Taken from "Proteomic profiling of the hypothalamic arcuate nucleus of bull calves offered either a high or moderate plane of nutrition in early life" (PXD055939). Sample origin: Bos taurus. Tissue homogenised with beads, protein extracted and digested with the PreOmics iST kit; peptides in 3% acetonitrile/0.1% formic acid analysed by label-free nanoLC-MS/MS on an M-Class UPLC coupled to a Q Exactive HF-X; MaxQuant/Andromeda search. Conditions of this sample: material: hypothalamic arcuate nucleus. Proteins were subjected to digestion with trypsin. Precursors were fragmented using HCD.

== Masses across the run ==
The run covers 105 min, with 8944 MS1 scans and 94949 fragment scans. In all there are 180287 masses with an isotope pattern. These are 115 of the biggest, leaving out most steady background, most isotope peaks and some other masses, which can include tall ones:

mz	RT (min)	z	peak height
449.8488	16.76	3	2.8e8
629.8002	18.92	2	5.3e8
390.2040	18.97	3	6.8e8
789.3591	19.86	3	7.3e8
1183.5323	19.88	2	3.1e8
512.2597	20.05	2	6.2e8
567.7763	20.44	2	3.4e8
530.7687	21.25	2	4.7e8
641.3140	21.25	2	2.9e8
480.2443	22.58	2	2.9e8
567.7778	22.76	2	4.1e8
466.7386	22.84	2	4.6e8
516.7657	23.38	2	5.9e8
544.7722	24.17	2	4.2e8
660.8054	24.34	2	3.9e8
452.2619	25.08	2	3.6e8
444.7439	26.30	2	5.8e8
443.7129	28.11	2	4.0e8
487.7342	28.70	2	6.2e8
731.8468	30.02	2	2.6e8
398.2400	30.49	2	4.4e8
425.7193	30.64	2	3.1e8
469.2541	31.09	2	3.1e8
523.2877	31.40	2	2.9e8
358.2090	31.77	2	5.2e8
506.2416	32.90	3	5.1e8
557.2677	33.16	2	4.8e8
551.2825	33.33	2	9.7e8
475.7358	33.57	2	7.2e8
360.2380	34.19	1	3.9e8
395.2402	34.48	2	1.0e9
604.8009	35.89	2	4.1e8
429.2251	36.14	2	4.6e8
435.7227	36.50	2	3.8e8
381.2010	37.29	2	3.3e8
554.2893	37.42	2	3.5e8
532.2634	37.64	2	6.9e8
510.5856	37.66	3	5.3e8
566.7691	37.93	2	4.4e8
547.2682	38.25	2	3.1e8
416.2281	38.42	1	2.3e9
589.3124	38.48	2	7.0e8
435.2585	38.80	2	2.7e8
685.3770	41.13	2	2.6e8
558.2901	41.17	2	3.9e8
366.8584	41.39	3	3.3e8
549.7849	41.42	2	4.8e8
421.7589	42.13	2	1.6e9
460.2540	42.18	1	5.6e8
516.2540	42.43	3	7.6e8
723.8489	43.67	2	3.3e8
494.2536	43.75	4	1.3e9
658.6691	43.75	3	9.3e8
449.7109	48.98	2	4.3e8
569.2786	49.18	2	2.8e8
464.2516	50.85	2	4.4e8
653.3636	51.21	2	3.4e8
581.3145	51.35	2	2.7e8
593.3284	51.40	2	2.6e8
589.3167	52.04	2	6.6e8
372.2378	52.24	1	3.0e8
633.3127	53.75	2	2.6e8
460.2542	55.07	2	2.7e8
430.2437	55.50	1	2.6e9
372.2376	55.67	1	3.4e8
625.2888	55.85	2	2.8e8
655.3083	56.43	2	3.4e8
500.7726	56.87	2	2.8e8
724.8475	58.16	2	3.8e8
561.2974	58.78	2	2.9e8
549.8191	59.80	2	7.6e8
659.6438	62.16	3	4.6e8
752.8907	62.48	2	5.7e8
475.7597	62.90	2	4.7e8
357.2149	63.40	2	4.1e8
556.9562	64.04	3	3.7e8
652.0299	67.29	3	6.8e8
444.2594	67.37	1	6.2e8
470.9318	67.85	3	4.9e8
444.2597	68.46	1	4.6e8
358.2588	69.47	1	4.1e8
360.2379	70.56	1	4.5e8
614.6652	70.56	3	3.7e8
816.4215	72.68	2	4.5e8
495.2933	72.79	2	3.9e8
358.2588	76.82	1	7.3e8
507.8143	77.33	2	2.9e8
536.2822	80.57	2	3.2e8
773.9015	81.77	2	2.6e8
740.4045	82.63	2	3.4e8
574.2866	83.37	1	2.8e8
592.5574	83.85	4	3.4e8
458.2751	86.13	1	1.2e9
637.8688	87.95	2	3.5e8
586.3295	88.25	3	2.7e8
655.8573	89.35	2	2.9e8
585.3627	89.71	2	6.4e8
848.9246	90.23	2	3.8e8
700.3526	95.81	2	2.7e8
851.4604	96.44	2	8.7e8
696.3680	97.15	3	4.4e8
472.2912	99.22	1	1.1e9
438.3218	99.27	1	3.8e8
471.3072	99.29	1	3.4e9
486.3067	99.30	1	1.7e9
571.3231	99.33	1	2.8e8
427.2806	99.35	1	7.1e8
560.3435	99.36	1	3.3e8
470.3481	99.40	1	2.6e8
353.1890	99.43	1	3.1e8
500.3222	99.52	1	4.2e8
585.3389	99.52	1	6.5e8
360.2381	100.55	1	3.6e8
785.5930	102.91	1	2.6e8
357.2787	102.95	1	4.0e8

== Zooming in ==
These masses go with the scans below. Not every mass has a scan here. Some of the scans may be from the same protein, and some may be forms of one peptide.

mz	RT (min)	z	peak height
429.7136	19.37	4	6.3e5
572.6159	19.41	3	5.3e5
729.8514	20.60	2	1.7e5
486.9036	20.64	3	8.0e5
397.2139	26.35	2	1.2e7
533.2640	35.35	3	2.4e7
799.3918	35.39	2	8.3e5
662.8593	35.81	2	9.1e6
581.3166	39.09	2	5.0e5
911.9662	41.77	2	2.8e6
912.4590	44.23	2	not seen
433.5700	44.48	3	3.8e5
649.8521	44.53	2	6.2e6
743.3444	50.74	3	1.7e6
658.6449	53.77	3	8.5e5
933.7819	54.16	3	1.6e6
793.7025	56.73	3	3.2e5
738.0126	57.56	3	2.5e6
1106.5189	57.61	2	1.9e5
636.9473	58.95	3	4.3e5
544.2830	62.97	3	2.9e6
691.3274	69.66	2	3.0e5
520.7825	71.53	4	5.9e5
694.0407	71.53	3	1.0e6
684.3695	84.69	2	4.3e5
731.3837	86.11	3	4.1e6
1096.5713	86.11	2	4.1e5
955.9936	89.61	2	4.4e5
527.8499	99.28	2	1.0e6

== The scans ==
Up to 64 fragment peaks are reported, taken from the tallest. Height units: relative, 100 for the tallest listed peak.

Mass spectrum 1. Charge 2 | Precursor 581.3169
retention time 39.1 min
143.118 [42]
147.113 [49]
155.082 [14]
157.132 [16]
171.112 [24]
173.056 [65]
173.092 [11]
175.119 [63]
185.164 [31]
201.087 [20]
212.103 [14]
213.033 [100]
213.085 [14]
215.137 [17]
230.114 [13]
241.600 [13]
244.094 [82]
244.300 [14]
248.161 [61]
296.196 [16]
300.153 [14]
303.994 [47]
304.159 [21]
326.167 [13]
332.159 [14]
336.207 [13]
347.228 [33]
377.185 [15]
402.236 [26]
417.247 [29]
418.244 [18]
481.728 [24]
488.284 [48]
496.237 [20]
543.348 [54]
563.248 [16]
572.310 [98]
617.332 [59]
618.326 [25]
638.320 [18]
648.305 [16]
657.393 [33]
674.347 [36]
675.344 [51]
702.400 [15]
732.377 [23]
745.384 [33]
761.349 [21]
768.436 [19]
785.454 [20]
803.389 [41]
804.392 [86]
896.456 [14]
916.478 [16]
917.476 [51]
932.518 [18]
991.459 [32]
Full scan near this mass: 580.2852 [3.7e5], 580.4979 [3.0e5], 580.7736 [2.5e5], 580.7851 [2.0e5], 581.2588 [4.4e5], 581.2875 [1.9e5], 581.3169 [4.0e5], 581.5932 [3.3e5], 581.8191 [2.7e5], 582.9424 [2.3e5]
Fragment matches:
mz,ion
147.113,y(1)
248.161,y(2)
347.228,y(3)
543.348,y(5)
657.393,y(6)
785.454,y(7)
932.518,y(8)
230.114,b(2)
377.185,b(3)
212.103,b(2)-H2O
213.085,b(2)-NH3
896.456,b(8)-H2O
572.310,precursor-H2O++
296.196,PVV internal
Matches:
1) QTFQNPVVTK (99%)
Protein: E3 ubiquitin-protein ligase RNF113A (RNF113A, Q67ER4)
Probably co-isolated: DGALEEQIER (2+, m/z 580.28): b(2) 173.056, y(1) 175.119, b(3) 244.094, y(2) 304.159, y(3) 417.247, y(5) 674.347, y(6) 803.389, y(7) 916.478

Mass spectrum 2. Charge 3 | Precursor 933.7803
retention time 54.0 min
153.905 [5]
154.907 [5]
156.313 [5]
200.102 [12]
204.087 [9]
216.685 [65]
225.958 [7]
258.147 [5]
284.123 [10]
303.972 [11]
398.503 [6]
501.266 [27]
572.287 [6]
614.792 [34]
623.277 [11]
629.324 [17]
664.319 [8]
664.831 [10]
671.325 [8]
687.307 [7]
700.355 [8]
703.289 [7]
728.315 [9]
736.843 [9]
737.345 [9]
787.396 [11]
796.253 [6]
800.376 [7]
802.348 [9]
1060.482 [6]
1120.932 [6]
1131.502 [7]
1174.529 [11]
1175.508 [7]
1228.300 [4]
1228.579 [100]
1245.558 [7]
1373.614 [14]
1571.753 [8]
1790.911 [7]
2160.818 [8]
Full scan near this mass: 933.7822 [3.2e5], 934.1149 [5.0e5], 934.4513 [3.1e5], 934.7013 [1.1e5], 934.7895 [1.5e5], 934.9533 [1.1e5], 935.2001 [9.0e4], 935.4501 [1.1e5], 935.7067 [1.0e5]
Fragment matches:
mz,ion
501.266,y(4)
629.324,y(6)
700.355,y(7)
787.396,y(8)
1060.482,y(11)
1228.579,y(13)
614.792,y(13)++
258.147,b(3)
800.376,b(8)
1174.529,b(12)
1245.558,b(13)
1373.614,b(14)
1571.753,b(16)
200.102,AQ internal
284.123,PAD internal
Matches:
1) GLSEGQVESSAEAQVVPADSASAGAPQEK (90%)
Protein: Microtubule-associated protein (MAP2, F1MEW3)

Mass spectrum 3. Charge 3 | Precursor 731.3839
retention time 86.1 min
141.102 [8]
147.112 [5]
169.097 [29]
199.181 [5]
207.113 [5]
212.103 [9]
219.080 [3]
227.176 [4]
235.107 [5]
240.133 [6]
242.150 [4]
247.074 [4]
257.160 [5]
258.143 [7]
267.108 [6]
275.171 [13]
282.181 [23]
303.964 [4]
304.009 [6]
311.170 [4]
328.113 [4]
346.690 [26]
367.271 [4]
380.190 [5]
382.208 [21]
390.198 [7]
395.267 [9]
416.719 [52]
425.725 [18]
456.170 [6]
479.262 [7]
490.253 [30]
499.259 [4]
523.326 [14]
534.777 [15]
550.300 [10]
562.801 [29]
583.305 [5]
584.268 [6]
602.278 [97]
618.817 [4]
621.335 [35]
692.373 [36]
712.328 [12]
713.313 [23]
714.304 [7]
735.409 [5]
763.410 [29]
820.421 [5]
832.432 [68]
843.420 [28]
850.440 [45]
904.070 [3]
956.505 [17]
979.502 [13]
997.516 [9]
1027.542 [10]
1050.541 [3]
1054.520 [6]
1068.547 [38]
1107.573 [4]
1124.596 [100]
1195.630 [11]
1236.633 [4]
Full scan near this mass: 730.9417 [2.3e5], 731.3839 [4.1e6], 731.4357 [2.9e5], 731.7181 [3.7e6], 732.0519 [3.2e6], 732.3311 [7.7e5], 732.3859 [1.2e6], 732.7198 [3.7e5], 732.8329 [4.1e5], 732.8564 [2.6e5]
Fragment matches:
mz,ion
147.112,y(1)
275.171,y(2)
390.198,y(3)
602.278,y(5)
843.420,y(7)
956.505,y(8)
1027.542,y(9)
1124.596,y(10)
562.801,y(10)++
1195.630,y(11)
267.108,b(2)
380.190,b(3)
479.262,b(4)
240.133,b(4)++
550.300,b(5)
621.335,b(6)
311.170,b(6)++
692.373,b(7)
346.690,b(7)++
763.410,b(8)
382.208,b(8)++
850.440,b(9)
425.725,b(9)++
997.516,b(10)
499.259,b(10)++
1068.547,b(11)
534.777,b(11)++
583.305,b(12)++
1236.633,b(13)
618.817,b(13)++
257.160,y(2)-H2O
258.143,y(2)-NH3
584.268,y(5)-H2O
712.328,y(6)-H2O
713.313,y(6)-NH3
1107.573,y(10)-NH3
832.432,b(9)-H2O
416.719,b(9)-H2O++
979.502,b(10)-H2O
490.253,b(10)-H2O++
1050.541,b(11)-H2O
141.102,AP-CO internal
169.097,AP internal
199.181,LL-CO internal
207.113,SF-CO internal
227.176,LL internal
235.107,SF internal
242.150,LQ internal
282.181,PAL internal
328.113,PDD internal
395.267,PALL internal
456.170,QPDD internal
523.326,PALLQ internal
Matches:
1) HEIVAAAASFAPALLQPDDQK (99%)
Protein: Microtubule-associated protein (MAP2, F1MEW3)

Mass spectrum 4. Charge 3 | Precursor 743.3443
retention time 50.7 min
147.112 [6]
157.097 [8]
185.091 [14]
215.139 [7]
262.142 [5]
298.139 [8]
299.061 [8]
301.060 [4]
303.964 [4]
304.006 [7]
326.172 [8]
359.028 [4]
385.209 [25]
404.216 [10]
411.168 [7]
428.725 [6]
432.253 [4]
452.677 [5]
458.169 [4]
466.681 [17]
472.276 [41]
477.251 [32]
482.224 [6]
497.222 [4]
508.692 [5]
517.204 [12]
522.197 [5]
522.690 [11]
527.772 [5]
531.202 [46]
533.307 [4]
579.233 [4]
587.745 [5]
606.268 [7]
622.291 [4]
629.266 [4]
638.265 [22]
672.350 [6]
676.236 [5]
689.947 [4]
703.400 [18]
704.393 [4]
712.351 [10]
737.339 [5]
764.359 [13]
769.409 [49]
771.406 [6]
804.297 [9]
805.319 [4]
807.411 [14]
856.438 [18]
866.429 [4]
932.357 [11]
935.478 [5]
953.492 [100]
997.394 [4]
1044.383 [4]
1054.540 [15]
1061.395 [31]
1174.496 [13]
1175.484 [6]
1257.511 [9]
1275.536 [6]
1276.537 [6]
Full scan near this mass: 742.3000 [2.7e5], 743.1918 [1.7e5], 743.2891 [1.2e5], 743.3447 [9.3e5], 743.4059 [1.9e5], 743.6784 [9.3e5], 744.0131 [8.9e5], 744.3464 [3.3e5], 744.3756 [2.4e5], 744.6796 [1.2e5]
Fragment matches:
mz,ion
147.112,y(1)
262.142,y(2)
472.276,y(4)
672.350,y(6)
769.409,y(7)
385.209,y(7)++
856.438,y(8)
428.725,y(8)++
953.492,y(9)
477.251,y(9)++
1054.540,y(10)
527.772,y(10)++
676.236,b(5)
804.297,b(6)
932.357,b(7)
466.681,b(7)++
1061.395,b(8)
531.202,b(8)++
1174.496,b(9)
587.745,b(9)++
1275.536,b(10)
638.265,b(10)++
935.478,y(9)-H2O
458.169,b(7)-NH3++
997.394,b(8)-CH4SO
1044.383,b(8)-NH3
522.197,b(8)-H2O++
522.690,b(8)-NH3++
579.233,b(9)-NH3++
1257.511,b(10)-H2O
629.266,b(10)-H2O++
737.339,precursor-H2O+++
157.097,PS-CO internal
185.091,PS internal
215.139,LT internal
298.139,PAE internal
326.172,PLD internal
482.224,PSPAE internal
1276.537,b(10) iso1
Matches:
1) M(ox)EFHDQQELTPSPAEPLDK (99%)
Protein: Microtubule-associated protein (MAP2, F1MEW3)

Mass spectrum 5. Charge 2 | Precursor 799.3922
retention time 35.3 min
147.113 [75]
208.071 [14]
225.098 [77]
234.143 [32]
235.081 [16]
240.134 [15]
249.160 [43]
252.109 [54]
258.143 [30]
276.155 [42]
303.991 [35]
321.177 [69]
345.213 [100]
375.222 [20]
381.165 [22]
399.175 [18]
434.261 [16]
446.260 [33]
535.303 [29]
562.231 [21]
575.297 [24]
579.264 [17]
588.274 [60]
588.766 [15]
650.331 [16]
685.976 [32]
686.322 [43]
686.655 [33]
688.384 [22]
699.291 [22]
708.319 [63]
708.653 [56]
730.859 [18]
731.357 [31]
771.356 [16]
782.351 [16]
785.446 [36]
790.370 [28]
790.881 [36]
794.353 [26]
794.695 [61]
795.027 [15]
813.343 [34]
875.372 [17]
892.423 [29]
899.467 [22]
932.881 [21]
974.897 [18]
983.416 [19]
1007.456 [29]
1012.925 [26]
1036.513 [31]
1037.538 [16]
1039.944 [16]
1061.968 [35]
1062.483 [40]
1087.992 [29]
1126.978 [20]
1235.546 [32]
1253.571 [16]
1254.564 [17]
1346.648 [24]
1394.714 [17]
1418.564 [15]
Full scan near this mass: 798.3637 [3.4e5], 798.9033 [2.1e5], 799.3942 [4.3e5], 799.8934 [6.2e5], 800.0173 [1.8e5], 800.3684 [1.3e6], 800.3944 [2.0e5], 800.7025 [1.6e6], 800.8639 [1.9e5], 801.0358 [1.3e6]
Fragment matches:
mz,ion
147.113,y(1)
345.213,y(3)
446.260,y(4)
688.384,y(6)
785.446,y(7)
899.467,y(8)
1346.648,y(11)
730.859,y(12)++
252.109,b(2)
399.175,b(3)
562.231,b(4)
699.291,b(5)
813.343,b(6)
1253.571,b(10)
235.081,b(2)-NH3
381.165,b(3)-H2O
1235.546,b(10)-H2O
790.881,precursor-NH3++
1254.564,b(10) iso1
Matches:
1) HNFYHNPELTPTK (99%)
Protein: ATP synthase F(0) complex subunit 8 (MT-ATP8, P03929)

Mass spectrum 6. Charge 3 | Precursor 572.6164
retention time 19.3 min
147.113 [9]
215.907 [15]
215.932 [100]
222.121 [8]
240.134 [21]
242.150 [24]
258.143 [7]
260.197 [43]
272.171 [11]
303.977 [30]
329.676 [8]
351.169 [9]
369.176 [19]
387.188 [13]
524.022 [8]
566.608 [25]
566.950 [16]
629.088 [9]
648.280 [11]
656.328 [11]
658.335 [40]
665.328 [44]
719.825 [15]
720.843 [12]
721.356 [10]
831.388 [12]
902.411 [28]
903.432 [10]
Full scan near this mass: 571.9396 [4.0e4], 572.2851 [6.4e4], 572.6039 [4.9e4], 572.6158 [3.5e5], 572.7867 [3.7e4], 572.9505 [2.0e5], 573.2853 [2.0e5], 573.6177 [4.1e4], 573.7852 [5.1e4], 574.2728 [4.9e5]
Fragment matches:
mz,ion
147.113,y(1)
260.197,y(2)
658.335,y(6)
329.676,y(6)++
665.328,y(12)++
258.143,b(2)
387.188,b(3)
656.328,y(12)-H2O++
720.843,y(13)-H2O++
240.134,b(2)-H2O
369.176,b(3)-H2O
719.825,b(13)-H2O++
566.608,precursor-H2O+++
566.950,precursor-NH3+++
Matches:
1) EKEPETESKPGEDLK (90%)
Protein: Microtubule-associated protein (MAP2, F1MEW3)

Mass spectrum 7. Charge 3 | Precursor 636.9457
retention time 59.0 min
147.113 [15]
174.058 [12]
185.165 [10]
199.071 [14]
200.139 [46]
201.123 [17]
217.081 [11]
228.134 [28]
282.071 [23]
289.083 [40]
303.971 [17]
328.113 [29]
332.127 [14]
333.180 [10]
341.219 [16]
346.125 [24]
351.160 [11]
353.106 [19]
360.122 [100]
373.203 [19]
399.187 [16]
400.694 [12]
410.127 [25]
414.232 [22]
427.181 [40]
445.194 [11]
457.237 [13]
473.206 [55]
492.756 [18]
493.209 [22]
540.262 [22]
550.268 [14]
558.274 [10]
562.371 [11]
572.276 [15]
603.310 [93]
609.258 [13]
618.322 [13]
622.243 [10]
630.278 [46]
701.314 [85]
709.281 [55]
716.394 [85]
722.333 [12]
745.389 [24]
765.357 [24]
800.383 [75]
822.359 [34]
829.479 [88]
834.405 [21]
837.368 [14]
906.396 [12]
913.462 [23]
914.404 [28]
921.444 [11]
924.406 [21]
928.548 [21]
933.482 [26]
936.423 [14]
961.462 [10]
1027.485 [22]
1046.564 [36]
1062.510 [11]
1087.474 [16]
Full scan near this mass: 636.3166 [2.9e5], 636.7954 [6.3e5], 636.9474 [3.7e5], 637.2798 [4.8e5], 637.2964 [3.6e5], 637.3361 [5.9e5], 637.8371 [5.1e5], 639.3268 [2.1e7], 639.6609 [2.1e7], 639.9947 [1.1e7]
Fragment matches:
mz,ion
147.113,y(1)
333.180,y(3)
493.209,y(4)
622.243,y(5)
709.281,y(6)
822.359,y(7)
609.258,b(5)
722.333,b(6)
837.368,b(7)
924.406,b(8)
1087.474,b(9)
906.396,b(8)-H2O
Matches:
1) SRYDSIDSYLSEC(cam)GEK (90%)
Protein: Glutamate--cysteine ligase (GCLC, A0A3Q1MN33)

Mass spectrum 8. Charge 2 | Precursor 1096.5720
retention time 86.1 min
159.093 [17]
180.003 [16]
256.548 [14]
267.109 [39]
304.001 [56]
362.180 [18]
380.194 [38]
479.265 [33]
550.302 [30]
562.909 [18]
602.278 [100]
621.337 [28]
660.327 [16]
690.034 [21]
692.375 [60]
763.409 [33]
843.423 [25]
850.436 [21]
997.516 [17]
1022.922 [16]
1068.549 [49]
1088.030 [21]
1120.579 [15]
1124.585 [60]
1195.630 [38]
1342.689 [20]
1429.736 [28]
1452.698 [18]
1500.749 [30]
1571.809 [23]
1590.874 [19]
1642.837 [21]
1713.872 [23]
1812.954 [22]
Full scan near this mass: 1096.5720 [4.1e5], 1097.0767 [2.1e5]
The same neutral mass as scan 3, in a different charge state and at about the same time. Recurring here: that scan's b(8), b(9), b(10), b(11), y(5), y(7), y(10) and y(11).
Fragment matches:
mz,ion
602.278,y(5)
843.423,y(7)
1124.585,y(10)
1195.630,y(11)
1342.689,y(12)
1429.736,y(13)
1500.749,y(14)
1571.809,y(15)
1642.837,y(16)
1713.872,y(17)
1812.954,y(18)
267.109,b(2)
380.194,b(3)
479.265,b(4)
550.302,b(5)
621.337,b(6)
692.375,b(7)
763.409,b(8)
850.436,b(9)
997.516,b(10)
1068.549,b(11)
1590.874,b(16)
362.180,b(3)-H2O
Matches:
1) HEIVAAAASFAPALLQPDDQK (99%)
Protein: Microtubule-associated protein (MAP2, F1MEW3)

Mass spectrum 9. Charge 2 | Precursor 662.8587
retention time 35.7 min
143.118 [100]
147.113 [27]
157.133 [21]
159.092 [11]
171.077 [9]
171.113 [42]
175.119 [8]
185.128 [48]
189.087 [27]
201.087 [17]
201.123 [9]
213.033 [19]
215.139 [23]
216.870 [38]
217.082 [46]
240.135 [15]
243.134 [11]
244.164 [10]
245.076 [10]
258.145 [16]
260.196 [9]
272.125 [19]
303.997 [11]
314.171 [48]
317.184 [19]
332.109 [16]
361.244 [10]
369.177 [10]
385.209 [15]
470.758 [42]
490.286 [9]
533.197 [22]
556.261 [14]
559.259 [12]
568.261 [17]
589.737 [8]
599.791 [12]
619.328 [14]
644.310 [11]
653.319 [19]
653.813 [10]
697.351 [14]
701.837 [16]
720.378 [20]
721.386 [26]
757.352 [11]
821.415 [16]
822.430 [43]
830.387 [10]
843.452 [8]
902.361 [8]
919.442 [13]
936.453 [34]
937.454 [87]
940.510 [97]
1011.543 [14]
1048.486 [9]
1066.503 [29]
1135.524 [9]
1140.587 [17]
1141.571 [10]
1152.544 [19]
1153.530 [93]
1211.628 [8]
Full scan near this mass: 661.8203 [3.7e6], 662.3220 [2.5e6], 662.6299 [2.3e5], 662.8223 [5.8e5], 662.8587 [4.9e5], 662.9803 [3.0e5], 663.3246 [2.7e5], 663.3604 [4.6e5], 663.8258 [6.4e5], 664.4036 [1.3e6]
Fragment matches:
mz,ion
147.113,y(1)
244.164,y(2)
843.452,y(9)
940.510,y(10)
470.758,y(10)++
1011.543,y(11)
1140.587,y(12)
1211.628,y(13)
185.128,b(2)
314.171,b(3)
385.209,b(4)
157.133,a(2)
240.135,APA internal
272.125,AEA internal
369.177,AEAP internal
Matches:
1) IAEAPASEAVAAPK (99%)
Protein: Microtubule-associated protein (MAP2, F1MEW3)
Probably co-isolated: GLSEDTTEETLK (2+, m/z 661.82): b(2) 171.113, b(3) 258.145, y(2) 260.196, y(3) 361.244, y(4) 490.286, y(5) 619.328, y(6) 720.378, y(8) 936.453

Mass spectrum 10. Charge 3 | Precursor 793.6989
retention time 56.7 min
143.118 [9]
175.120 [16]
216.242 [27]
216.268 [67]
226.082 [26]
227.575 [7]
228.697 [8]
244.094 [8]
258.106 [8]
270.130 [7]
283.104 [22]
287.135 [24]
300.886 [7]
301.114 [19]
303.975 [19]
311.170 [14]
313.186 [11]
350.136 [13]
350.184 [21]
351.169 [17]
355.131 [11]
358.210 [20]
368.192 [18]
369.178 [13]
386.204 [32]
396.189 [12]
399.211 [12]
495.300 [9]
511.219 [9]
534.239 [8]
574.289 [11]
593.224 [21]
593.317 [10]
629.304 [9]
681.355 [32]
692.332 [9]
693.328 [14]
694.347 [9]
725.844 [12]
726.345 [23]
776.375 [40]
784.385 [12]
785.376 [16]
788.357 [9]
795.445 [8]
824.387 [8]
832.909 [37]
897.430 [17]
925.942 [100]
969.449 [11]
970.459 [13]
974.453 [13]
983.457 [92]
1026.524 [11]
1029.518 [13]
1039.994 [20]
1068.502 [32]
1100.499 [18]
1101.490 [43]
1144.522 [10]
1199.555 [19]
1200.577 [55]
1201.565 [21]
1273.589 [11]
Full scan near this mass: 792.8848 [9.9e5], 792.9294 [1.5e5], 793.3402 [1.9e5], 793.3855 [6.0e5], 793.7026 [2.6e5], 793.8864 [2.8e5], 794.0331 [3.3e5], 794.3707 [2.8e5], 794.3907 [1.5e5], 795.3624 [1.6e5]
Fragment matches:
mz,ion
175.120,y(1)
574.289,y(10)++
725.844,y(13)++
776.375,y(14)++
832.909,y(15)++
897.430,y(16)++
925.942,y(17)++
983.457,y(18)++
1039.994,y(19)++
1068.502,y(20)++
244.094,b(2)
301.114,b(3)
974.453,y(9)-NH3
824.387,y(15)-NH3++
226.082,b(2)-H2O
283.104,b(3)-H2O
396.189,b(4)-H2O
511.219,b(5)-H2O
Matches:
1) ENGIN(deam)GELTSTDRETAEEVSAR (90%)
Protein: Microtubule-associated protein (MAP2, F1MEW3)

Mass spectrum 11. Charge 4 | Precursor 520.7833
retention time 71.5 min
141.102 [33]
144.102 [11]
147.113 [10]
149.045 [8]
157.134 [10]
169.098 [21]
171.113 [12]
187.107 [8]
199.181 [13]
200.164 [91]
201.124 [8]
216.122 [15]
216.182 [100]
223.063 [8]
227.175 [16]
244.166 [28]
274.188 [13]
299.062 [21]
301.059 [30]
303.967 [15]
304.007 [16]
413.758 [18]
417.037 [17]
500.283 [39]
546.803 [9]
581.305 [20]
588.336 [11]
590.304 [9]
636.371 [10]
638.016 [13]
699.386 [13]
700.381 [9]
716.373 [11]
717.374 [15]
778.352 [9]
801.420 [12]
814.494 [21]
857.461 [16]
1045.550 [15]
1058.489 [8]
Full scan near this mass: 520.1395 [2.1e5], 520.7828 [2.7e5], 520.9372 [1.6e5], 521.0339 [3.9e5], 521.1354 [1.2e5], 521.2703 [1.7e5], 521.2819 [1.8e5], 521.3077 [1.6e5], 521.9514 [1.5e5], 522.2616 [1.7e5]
Fragment matches:
mz,ion
147.113,y(1)
244.166,y(2)
588.336,y(5)
717.374,y(6)
1045.550,y(10)
857.461,y(16)++
638.016,y(18)+++
169.098,b(2)
546.803,b(11)++
141.102,a(2)
Matches:
1) APPTLFGHTLGASLEDTKPK (90%)
Protein: Microtubule-associated protein (MAP2, F1MEW3)

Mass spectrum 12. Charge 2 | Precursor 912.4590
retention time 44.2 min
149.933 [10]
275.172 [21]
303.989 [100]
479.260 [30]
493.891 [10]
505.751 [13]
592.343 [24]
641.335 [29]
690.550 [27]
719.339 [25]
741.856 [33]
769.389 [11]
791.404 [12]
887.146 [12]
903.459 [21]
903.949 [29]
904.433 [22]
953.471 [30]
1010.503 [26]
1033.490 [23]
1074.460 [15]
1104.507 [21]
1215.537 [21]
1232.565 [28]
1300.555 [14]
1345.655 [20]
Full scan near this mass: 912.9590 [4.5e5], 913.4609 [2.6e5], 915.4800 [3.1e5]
Fragment matches:
mz,ion
275.172,y(3)
1104.507,y(11)
1232.565,y(12)
1345.655,y(13)
741.856,y(14)++
479.260,b(4)
592.343,b(5)
1215.537,y(12)-NH3
903.949,precursor-NH3++
Matches:
1) EIVHLQAGQC(cam)GN(deam)QIGAK (40%)
2) EIVHLQAGQ(deam)C(cam)GNQIGAK (15%)
3) EIVHIQAGQ(deam)C(cam)GNQIGAK (15%)
4) EIVHLQAGQC(cam)GNQ(deam)IGAK (15%)
Protein: Tubulin beta-4B chain (TUBB4B, Q3MHM5) (or a close relative)

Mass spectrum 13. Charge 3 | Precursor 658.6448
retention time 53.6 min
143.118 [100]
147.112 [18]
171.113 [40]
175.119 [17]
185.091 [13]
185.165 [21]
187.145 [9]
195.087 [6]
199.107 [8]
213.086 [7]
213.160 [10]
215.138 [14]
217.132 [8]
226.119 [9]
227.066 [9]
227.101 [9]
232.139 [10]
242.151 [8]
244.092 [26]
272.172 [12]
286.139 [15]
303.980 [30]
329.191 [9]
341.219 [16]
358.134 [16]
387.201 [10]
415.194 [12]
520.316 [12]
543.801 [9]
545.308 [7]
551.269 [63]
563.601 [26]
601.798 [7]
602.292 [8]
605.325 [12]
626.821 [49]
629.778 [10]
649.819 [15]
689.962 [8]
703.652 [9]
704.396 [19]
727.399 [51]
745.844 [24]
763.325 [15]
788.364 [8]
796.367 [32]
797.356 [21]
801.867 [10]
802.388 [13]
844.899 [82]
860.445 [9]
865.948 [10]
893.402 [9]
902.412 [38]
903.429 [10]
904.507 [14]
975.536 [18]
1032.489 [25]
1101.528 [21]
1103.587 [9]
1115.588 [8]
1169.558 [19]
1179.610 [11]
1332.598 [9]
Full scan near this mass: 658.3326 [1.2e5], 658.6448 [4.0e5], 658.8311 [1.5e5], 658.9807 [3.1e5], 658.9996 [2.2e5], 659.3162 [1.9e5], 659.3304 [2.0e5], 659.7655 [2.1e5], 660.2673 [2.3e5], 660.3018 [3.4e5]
Fragment matches:
mz,ion
175.119,y(1)
545.308,y(4)
860.445,y(7)
1032.489,y(9)
1169.558,y(10)
1332.598,y(11)
745.844,y(13)++
796.367,y(14)++
844.899,y(15)++
563.601,y(15)+++
902.412,y(16)++
171.113,b(2)
286.139,b(3)
893.402,y(16)-H2O++
143.118,a(2)
Matches:
1) GIDPTGTYHGDSDLQLER (99%)
Protein: Tubulin beta-4B chain (TUBB4B, Q3MHM5) (or a close relative)

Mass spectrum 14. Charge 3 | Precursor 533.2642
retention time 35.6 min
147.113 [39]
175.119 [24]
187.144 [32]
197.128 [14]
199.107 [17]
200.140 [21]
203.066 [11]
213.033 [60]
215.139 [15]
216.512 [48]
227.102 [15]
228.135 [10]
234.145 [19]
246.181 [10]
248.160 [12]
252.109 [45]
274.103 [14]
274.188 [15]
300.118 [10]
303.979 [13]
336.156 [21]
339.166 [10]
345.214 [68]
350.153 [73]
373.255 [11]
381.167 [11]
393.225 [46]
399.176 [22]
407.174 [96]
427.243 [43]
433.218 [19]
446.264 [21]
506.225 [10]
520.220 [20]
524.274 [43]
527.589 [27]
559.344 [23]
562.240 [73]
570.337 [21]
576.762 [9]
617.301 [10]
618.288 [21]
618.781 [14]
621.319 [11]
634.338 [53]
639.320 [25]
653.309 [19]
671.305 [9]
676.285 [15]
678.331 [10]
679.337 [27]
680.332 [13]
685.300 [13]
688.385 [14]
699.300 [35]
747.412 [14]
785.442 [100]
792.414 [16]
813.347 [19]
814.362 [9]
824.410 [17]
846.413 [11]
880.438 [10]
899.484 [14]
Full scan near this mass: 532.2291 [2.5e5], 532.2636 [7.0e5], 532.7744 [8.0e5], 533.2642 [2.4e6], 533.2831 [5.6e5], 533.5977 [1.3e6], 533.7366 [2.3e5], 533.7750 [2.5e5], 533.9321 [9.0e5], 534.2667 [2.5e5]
The same neutral mass as scan 5, in a different charge state and at about the same time. Shared peaks include scan 5's b(5), b(6), y(1), y(3), y(4), y(6), y(7) and y(8).
Fragment matches:
mz,ion
147.113,y(1)
248.160,y(2)
345.214,y(3)
446.264,y(4)
559.344,y(5)
688.385,y(6)
785.442,y(7)
393.225,y(7)++
899.484,y(8)
252.109,b(2)
399.176,b(3)
562.240,b(4)
699.300,b(5)
350.153,b(5)++
813.347,b(6)
407.174,b(6)++
520.220,b(8)++
576.762,b(9)++
381.167,b(3)-H2O
618.288,b(10)-H2O++
618.781,b(10)-NH3++
671.305,a(5)
527.589,precursor-NH3+++
187.144,LT-CO internal
197.128,LT-H2O internal
199.107,TP internal
215.139,LT internal
227.102,PE internal
Matches:
1) HNFYHNPELTPTK (99%)
Protein: ATP synthase F(0) complex subunit 8 (MT-ATP8, P03929)

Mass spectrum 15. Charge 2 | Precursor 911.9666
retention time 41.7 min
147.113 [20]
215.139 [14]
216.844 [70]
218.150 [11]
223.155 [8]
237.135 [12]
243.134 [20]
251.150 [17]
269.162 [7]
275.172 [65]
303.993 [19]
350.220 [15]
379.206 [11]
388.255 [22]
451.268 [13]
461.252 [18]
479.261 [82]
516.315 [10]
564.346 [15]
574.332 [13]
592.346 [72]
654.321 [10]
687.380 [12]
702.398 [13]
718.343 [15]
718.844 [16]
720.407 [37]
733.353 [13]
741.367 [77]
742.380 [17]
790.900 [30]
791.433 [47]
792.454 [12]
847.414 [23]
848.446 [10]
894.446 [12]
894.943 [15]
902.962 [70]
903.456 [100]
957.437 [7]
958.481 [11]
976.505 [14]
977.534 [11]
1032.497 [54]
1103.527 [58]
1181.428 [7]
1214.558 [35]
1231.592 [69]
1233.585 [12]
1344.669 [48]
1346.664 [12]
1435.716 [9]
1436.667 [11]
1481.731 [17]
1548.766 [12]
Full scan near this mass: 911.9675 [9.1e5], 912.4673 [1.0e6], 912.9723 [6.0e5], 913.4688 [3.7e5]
Fragment matches:
mz,ion
147.113,y(1)
218.150,y(2)
275.172,y(3)
388.255,y(4)
516.315,y(5)
687.380,y(7)
847.414,y(8)
1032.497,y(10)
1103.527,y(11)
1231.592,y(12)
1344.669,y(13)
1481.731,y(14)
741.367,y(14)++
790.900,y(15)++
243.134,b(2)
479.261,b(4)
592.346,b(5)
720.407,b(6)
718.343,b(13)++
1548.766,b(14)
1214.558,y(12)-NH3
461.252,b(4)-H2O
574.332,b(5)-H2O
702.398,b(6)-H2O
215.139,a(2)
451.268,a(4)
902.962,precursor-H2O++
903.456,precursor-NH3++
223.155,HL-CO internal
237.135,VH internal
251.150,HL internal
350.220,IVH internal
718.844,b(13)++ iso1
Matches:
1) EIVHLQAGQC(cam)GNQIGAK (50%)
2) EIVHIQAGQC(cam)GNQIGAK (50%)
Leucine and isoleucine cannot be told apart here.
Protein: Tubulin beta-4B chain (TUBB4B, Q3MHM5) (or a close relative)

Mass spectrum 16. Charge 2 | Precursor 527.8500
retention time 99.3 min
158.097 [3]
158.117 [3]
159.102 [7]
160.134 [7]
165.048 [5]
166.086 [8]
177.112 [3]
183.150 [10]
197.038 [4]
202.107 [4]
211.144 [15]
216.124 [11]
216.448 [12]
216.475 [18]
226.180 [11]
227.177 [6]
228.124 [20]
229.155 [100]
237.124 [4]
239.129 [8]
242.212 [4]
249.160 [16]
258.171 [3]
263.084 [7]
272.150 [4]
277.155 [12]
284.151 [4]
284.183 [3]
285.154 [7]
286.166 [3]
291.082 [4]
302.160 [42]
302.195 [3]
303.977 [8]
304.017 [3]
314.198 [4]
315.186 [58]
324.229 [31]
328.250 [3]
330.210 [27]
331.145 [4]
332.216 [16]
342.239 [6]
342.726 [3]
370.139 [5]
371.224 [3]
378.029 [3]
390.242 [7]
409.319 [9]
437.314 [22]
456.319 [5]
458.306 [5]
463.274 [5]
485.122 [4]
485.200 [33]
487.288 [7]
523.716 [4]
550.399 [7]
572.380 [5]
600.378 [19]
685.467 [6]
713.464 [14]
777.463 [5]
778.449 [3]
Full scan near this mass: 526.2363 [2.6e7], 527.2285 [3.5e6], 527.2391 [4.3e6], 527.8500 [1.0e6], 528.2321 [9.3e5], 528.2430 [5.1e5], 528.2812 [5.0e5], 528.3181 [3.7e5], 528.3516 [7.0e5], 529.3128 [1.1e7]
Fragment matches:
mz,ion
229.155,y(2)
342.239,y(3)
277.155,b(2)
390.242,b(3)
487.288,b(4)
600.378,b(5)
713.464,b(6)
211.144,y(2)-H2O
324.229,y(3)-H2O
437.314,y(4)-H2O
249.160,a(2)
572.380,a(5)
685.467,a(6)
Matches:
1) IYLPLLLPL (99%)
Protein: ATP synthase F(0) complex subunit 8 (MT-ATP8, P03929)

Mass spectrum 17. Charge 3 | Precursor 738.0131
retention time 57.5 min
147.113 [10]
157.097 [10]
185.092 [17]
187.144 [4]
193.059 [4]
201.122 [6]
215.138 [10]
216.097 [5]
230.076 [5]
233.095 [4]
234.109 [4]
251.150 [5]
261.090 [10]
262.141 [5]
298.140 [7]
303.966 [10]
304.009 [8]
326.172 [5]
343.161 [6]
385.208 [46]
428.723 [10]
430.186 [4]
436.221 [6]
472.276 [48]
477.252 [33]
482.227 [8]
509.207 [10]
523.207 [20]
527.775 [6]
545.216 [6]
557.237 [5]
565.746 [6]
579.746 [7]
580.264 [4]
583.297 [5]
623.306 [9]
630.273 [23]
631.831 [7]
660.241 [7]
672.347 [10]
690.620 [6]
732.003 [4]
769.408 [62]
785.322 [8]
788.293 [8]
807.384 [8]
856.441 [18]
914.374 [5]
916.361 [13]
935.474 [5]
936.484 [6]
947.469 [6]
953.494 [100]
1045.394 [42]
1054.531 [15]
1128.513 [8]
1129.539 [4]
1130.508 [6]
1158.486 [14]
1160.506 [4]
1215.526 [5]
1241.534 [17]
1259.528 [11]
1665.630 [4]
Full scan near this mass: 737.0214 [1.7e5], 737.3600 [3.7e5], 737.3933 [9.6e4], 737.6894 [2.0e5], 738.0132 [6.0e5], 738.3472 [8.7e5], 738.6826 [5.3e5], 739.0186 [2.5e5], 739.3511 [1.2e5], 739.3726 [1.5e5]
Against scan 4, this peptide measures about 15.99 Da lighter. The peaks in common include scan 4's y(7), y(7)++, y(8), y(8)++, y(9), y(9)++, y(10) and y(10)++. Shifted by that mass, divided by the ion's charge: scan 4's b(5) to 660.241, b(6) to 788.293, b(7) to 916.361, b(8) to 1045.394, b(8)++ to 523.207.
Fragment matches:
mz,ion
147.113,y(1)
262.141,y(2)
472.276,y(4)
672.347,y(6)
769.408,y(7)
385.208,y(7)++
856.441,y(8)
428.723,y(8)++
953.494,y(9)
477.252,y(9)++
1054.531,y(10)
527.775,y(10)++
261.090,b(2)
545.216,b(4)
660.241,b(5)
788.293,b(6)
916.361,b(7)
1045.394,b(8)
523.207,b(8)++
1158.486,b(9)
579.746,b(9)++
1259.528,b(10)
630.273,b(10)++
935.474,y(9)-H2O
1241.534,b(10)-H2O
233.095,a(2)
732.003,precursor-H2O+++
157.097,PS-CO internal
185.092,PS internal
187.144,LT-CO internal
215.138,LT internal
298.140,PAE internal
326.172,PLD internal
482.227,PSPAE internal
509.207,HDQQ internal
623.306,PAEPLD internal
936.484,y(9)-H2O iso1
Matches:
1) MEFHDQQELTPSPAEPLDK (99%)
Protein: Microtubule-associated protein (MAP2, F1MEW3)

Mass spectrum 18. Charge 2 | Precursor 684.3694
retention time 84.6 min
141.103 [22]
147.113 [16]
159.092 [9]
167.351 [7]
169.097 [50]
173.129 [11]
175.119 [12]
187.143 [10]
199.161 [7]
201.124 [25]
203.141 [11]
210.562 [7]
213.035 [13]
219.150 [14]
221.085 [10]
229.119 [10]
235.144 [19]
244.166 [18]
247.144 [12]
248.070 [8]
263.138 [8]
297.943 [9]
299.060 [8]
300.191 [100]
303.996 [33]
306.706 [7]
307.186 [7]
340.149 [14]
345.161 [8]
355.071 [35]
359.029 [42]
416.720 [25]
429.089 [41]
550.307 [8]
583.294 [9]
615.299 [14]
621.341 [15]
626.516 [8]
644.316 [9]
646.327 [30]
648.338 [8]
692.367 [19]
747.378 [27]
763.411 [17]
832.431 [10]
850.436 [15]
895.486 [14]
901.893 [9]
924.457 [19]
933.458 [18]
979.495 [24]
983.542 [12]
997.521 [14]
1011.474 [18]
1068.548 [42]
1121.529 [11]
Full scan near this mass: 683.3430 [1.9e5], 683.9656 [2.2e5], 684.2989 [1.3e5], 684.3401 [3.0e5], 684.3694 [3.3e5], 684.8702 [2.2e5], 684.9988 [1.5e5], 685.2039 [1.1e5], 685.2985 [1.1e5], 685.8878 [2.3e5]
Compared with scan 8, this peptide measures about 824.41 Da lighter. Shared peaks include that scan's b(5), b(6), b(7), b(8), b(9), b(10) and b(11).
Fragment matches:
mz,ion
203.141,y(2)
300.191,y(3)
550.307,b(5)
621.341,b(6)
692.367,b(7)
763.411,b(8)
850.436,b(9)
997.521,b(10)
1068.548,b(11)
583.294,b(12)++
832.431,b(9)-H2O
416.720,b(9)-H2O++
979.495,b(10)-H2O
Matches:
1) HEIVAAAASFAPAL (99%)
Protein: Microtubule-associated protein (MAP2, F1MEW3)

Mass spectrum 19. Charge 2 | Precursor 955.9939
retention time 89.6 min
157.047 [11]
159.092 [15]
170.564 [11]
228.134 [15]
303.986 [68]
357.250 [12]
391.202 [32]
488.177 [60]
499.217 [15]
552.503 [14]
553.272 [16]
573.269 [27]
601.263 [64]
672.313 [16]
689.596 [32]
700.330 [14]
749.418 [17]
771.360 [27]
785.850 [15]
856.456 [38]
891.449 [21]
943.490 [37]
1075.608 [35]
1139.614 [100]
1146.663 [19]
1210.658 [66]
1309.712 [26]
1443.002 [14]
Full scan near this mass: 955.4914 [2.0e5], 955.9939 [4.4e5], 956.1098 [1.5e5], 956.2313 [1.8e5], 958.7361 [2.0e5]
Fragment matches:
mz,ion
391.202,y(3)
856.456,y(8)
943.490,y(9)
1139.614,y(11)
1210.658,y(12)
1309.712,y(13)
488.177,b(4)
601.263,b(5)
700.330,b(6)
771.360,b(7)
1075.608,y(11)-CH4SO
573.269,a(5)
159.092,Imm-W
Matches:
1) DEWGLVAPVSPGPLTPM(ox)K as its M+1 isotope (70%)
2) DEWGLVAPVSPGPLTP(ox)MK as its M+1 isotope (15%)
These differ only in where the modification sits.
Protein: Microtubule-associated protein (MAP2, F1MEW3)

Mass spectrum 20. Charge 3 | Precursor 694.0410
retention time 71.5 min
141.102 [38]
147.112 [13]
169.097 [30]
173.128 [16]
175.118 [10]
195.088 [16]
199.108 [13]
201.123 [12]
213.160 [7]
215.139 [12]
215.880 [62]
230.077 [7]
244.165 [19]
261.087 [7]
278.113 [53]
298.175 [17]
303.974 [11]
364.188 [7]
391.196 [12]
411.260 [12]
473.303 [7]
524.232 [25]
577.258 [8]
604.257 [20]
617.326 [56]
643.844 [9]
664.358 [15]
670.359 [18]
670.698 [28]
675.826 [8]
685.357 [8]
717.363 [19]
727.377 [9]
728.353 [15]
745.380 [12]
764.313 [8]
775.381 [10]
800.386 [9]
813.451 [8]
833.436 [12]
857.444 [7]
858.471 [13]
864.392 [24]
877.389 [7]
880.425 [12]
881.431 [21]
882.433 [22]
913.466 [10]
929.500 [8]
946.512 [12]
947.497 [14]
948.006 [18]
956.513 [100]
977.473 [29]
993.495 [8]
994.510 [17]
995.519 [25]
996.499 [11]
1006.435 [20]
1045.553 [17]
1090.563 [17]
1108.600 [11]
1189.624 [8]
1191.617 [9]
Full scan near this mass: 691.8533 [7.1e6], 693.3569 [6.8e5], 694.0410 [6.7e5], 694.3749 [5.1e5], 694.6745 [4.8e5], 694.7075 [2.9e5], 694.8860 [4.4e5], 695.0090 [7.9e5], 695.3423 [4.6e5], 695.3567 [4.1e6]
Same neutral mass as scan 11, in a different charge state and at about the same time. Shared peaks include that scan's b(2), y(1), y(2) and y(10).
Fragment matches:
mz,ion
147.112,y(1)
244.165,y(2)
473.303,y(4)
1045.553,y(10)
727.377,y(14)++
956.513,y(18)++
670.359,y(19)+++
169.097,b(2)
813.451,y(7)-NH3
947.497,y(18)-H2O++
948.006,y(18)-NH3++
141.102,a(2)
670.698,y(19)+++ iso1
Matches:
1) APPTLFGHTLGASLEDTKPK (90%)
Protein: Microtubule-associated protein (MAP2, F1MEW3)
Probably co-isolated: VTTM(ox)DAELEFAIQPNTTGK (3+, m/z 694.67): b(2) 201.123, y(6) 617.326, y(7) 745.380, b(7) 764.313, y(8) 858.471, b(8) 877.389, y(9) 929.500, b(9) 1006.435

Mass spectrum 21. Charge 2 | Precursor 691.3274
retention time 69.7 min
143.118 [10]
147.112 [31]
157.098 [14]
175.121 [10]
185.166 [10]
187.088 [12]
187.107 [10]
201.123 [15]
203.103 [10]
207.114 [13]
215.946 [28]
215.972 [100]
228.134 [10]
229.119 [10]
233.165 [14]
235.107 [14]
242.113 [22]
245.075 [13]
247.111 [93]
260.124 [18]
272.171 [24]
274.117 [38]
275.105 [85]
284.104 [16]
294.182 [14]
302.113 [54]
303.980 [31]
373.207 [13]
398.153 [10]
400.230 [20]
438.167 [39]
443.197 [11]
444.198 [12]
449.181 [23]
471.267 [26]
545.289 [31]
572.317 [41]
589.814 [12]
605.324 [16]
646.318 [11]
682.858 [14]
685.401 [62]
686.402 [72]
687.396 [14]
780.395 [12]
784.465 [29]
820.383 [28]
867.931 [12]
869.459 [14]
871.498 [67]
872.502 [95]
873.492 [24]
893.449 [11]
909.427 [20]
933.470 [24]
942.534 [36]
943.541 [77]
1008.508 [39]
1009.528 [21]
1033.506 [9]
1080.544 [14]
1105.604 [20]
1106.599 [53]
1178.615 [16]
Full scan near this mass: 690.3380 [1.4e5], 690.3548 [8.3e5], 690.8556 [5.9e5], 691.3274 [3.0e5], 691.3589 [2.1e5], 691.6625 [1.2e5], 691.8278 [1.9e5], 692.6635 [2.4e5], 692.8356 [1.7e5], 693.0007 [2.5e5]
Fragment matches:
mz,ion
147.112,y(1)
545.289,y(5)
820.383,y(7)
933.470,y(8)
1080.544,y(9)
302.113,b(2)
449.181,b(3)
201.123,y(2)-NH3
284.104,b(2)-H2O
274.117,a(2)
Matches:
1) DWFIQM(ox)PTEAK (99%)
Protein: Microtubule-associated protein (MAP2, F1MEW3)

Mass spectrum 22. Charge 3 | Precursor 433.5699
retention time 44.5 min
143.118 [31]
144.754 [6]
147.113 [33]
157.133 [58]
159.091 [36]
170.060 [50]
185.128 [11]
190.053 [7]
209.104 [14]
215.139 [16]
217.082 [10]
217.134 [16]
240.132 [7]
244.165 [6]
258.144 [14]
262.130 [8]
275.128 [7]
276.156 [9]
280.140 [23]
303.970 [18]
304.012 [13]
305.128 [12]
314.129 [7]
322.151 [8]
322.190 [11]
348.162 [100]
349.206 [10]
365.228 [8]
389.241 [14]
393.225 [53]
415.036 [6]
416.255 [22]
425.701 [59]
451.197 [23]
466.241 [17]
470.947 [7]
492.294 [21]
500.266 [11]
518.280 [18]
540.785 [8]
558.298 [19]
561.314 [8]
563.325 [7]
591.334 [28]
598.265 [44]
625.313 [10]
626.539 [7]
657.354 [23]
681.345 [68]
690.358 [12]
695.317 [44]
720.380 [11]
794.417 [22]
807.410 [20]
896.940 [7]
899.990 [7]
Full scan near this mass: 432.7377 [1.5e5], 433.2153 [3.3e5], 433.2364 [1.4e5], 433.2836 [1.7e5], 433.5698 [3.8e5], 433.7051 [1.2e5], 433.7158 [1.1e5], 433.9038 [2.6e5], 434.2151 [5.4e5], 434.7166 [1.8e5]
Fragment matches:
mz,ion
147.113,y(1)
349.206,y(3)
591.334,y(5)
720.380,y(6)
807.410,y(7)
209.104,b(2)
280.140,b(3)
393.225,b(4)
492.294,b(5)
262.130,b(3)-H2O
561.314,b(6)-H2O
690.358,b(7)-H2O
365.228,a(4)
Matches:
1) HAALVSELETTK (99%)
Protein: Microtubule-associated protein (MAP2, F1MEW3)

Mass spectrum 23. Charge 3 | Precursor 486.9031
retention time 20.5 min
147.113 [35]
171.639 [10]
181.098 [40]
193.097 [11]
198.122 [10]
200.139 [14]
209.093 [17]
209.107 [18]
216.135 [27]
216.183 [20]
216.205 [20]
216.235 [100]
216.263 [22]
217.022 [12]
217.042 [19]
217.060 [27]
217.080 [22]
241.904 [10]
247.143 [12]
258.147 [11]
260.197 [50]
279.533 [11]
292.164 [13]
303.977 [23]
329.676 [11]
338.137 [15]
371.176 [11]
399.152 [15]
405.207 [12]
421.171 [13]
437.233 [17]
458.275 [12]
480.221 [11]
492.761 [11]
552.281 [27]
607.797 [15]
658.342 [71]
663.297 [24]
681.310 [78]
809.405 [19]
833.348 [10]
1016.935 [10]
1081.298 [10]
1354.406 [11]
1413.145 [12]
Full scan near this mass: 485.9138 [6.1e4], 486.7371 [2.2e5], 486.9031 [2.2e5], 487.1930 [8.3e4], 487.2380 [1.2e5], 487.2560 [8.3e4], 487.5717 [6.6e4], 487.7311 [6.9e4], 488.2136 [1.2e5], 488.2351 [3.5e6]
Compared with scan 6, the neutral mass is about 257.14 Da lighter. The peaks in common include scan 6's y(1), y(2), y(6) and y(6)++.
Fragment matches:
mz,ion
147.113,y(1)
260.197,y(2)
658.342,y(6)
329.676,y(6)++
437.233,y(8)++
552.281,y(10)++
492.761,y(9)-H2O++
607.797,y(11)-H2O++
209.093,b(2)-H2O
338.137,b(3)-H2O
399.152,PGED internal
Matches:
1) EPETESKPGEDLK (90%)
Protein: Microtubule-associated protein (MAP2, F1MEW3)

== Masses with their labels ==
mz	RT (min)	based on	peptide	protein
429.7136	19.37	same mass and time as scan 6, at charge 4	EKEPETESKPGEDLK	MAP2
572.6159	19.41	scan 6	EKEPETESKPGEDLK	MAP2
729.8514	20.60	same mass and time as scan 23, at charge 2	EPETESKPGEDLK	MAP2
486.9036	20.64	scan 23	EPETESKPGEDLK	MAP2
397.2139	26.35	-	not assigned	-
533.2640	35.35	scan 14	HNFYHNPELTPTK	MT-ATP8
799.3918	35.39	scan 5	HNFYHNPELTPTK	MT-ATP8
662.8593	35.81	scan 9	IAEAPASEAVAAPK	MAP2
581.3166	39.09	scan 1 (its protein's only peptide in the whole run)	QTFQNPVVTK	RNF113A (rests on one peptide)
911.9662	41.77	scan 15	EIVHLQAGQC(cam)GNQIGAK (I or L uncertain)	TUBB4B (or a close relative)
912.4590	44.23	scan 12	EIVHLQAGQC(cam)GN(deam)QIGAK (site uncertain)	TUBB4B (or a close relative)
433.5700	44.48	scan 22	HAALVSELETTK	MAP2
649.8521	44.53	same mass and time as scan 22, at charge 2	HAALVSELETTK	MAP2
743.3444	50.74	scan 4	M(ox)EFHDQQELTPSPAEPLDK	MAP2
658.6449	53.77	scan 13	GIDPTGTYHGDSDLQLER	TUBB4B (or a close relative)
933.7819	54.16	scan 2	GLSEGQVESSAEAQVVPADSASAGAPQEK	MAP2
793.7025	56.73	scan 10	ENGIN(deam)GELTSTDRETAEEVSAR	MAP2
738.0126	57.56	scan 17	MEFHDQQELTPSPAEPLDK	MAP2
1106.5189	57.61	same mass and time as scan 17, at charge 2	MEFHDQQELTPSPAEPLDK	MAP2
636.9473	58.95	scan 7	SRYDSIDSYLSEC(cam)GEK	GCLC
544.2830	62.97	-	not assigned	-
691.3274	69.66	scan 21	DWFIQM(ox)PTEAK	MAP2
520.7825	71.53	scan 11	APPTLFGHTLGASLEDTKPK	MAP2
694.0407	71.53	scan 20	APPTLFGHTLGASLEDTKPK	MAP2
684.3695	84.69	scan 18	HEIVAAAASFAPAL	MAP2
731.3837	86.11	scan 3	HEIVAAAASFAPALLQPDDQK	MAP2
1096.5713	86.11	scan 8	HEIVAAAASFAPALLQPDDQK	MAP2
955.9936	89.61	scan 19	DEWGLVAPVSPGPLTPM(ox)K as its M+1 isotope (site uncertain)	MAP2
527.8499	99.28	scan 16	IYLPLLLPL	MT-ATP8

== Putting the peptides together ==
- Scans 2, 3, 4, 6, 8, 9, 10, 11, 17, 18, 19, 20, 21, 22 and 23: 12 peptides of Microtubule-associated protein (MAP2, F1MEW3). These scans cover residues 72-93, 266-294, 324-342, 344-370, 386-405, 429-439, 441-458, 496-516 and 544-557 of its 2001 residues.
- Scans 5, 14 and 16: 2 peptides of ATP synthase F(0) complex subunit 8 (MT-ATP8, P03929). These scans cover residues 31-43 and 58-66 of its 66 residues.
- Scans 12, 13 and 15: 2 peptides of Tubulin beta-4B chain (TUBB4B, Q3MHM5). These scans cover residues 3-19 and 29-46 of its 445 residues. Each could also come from a close relative.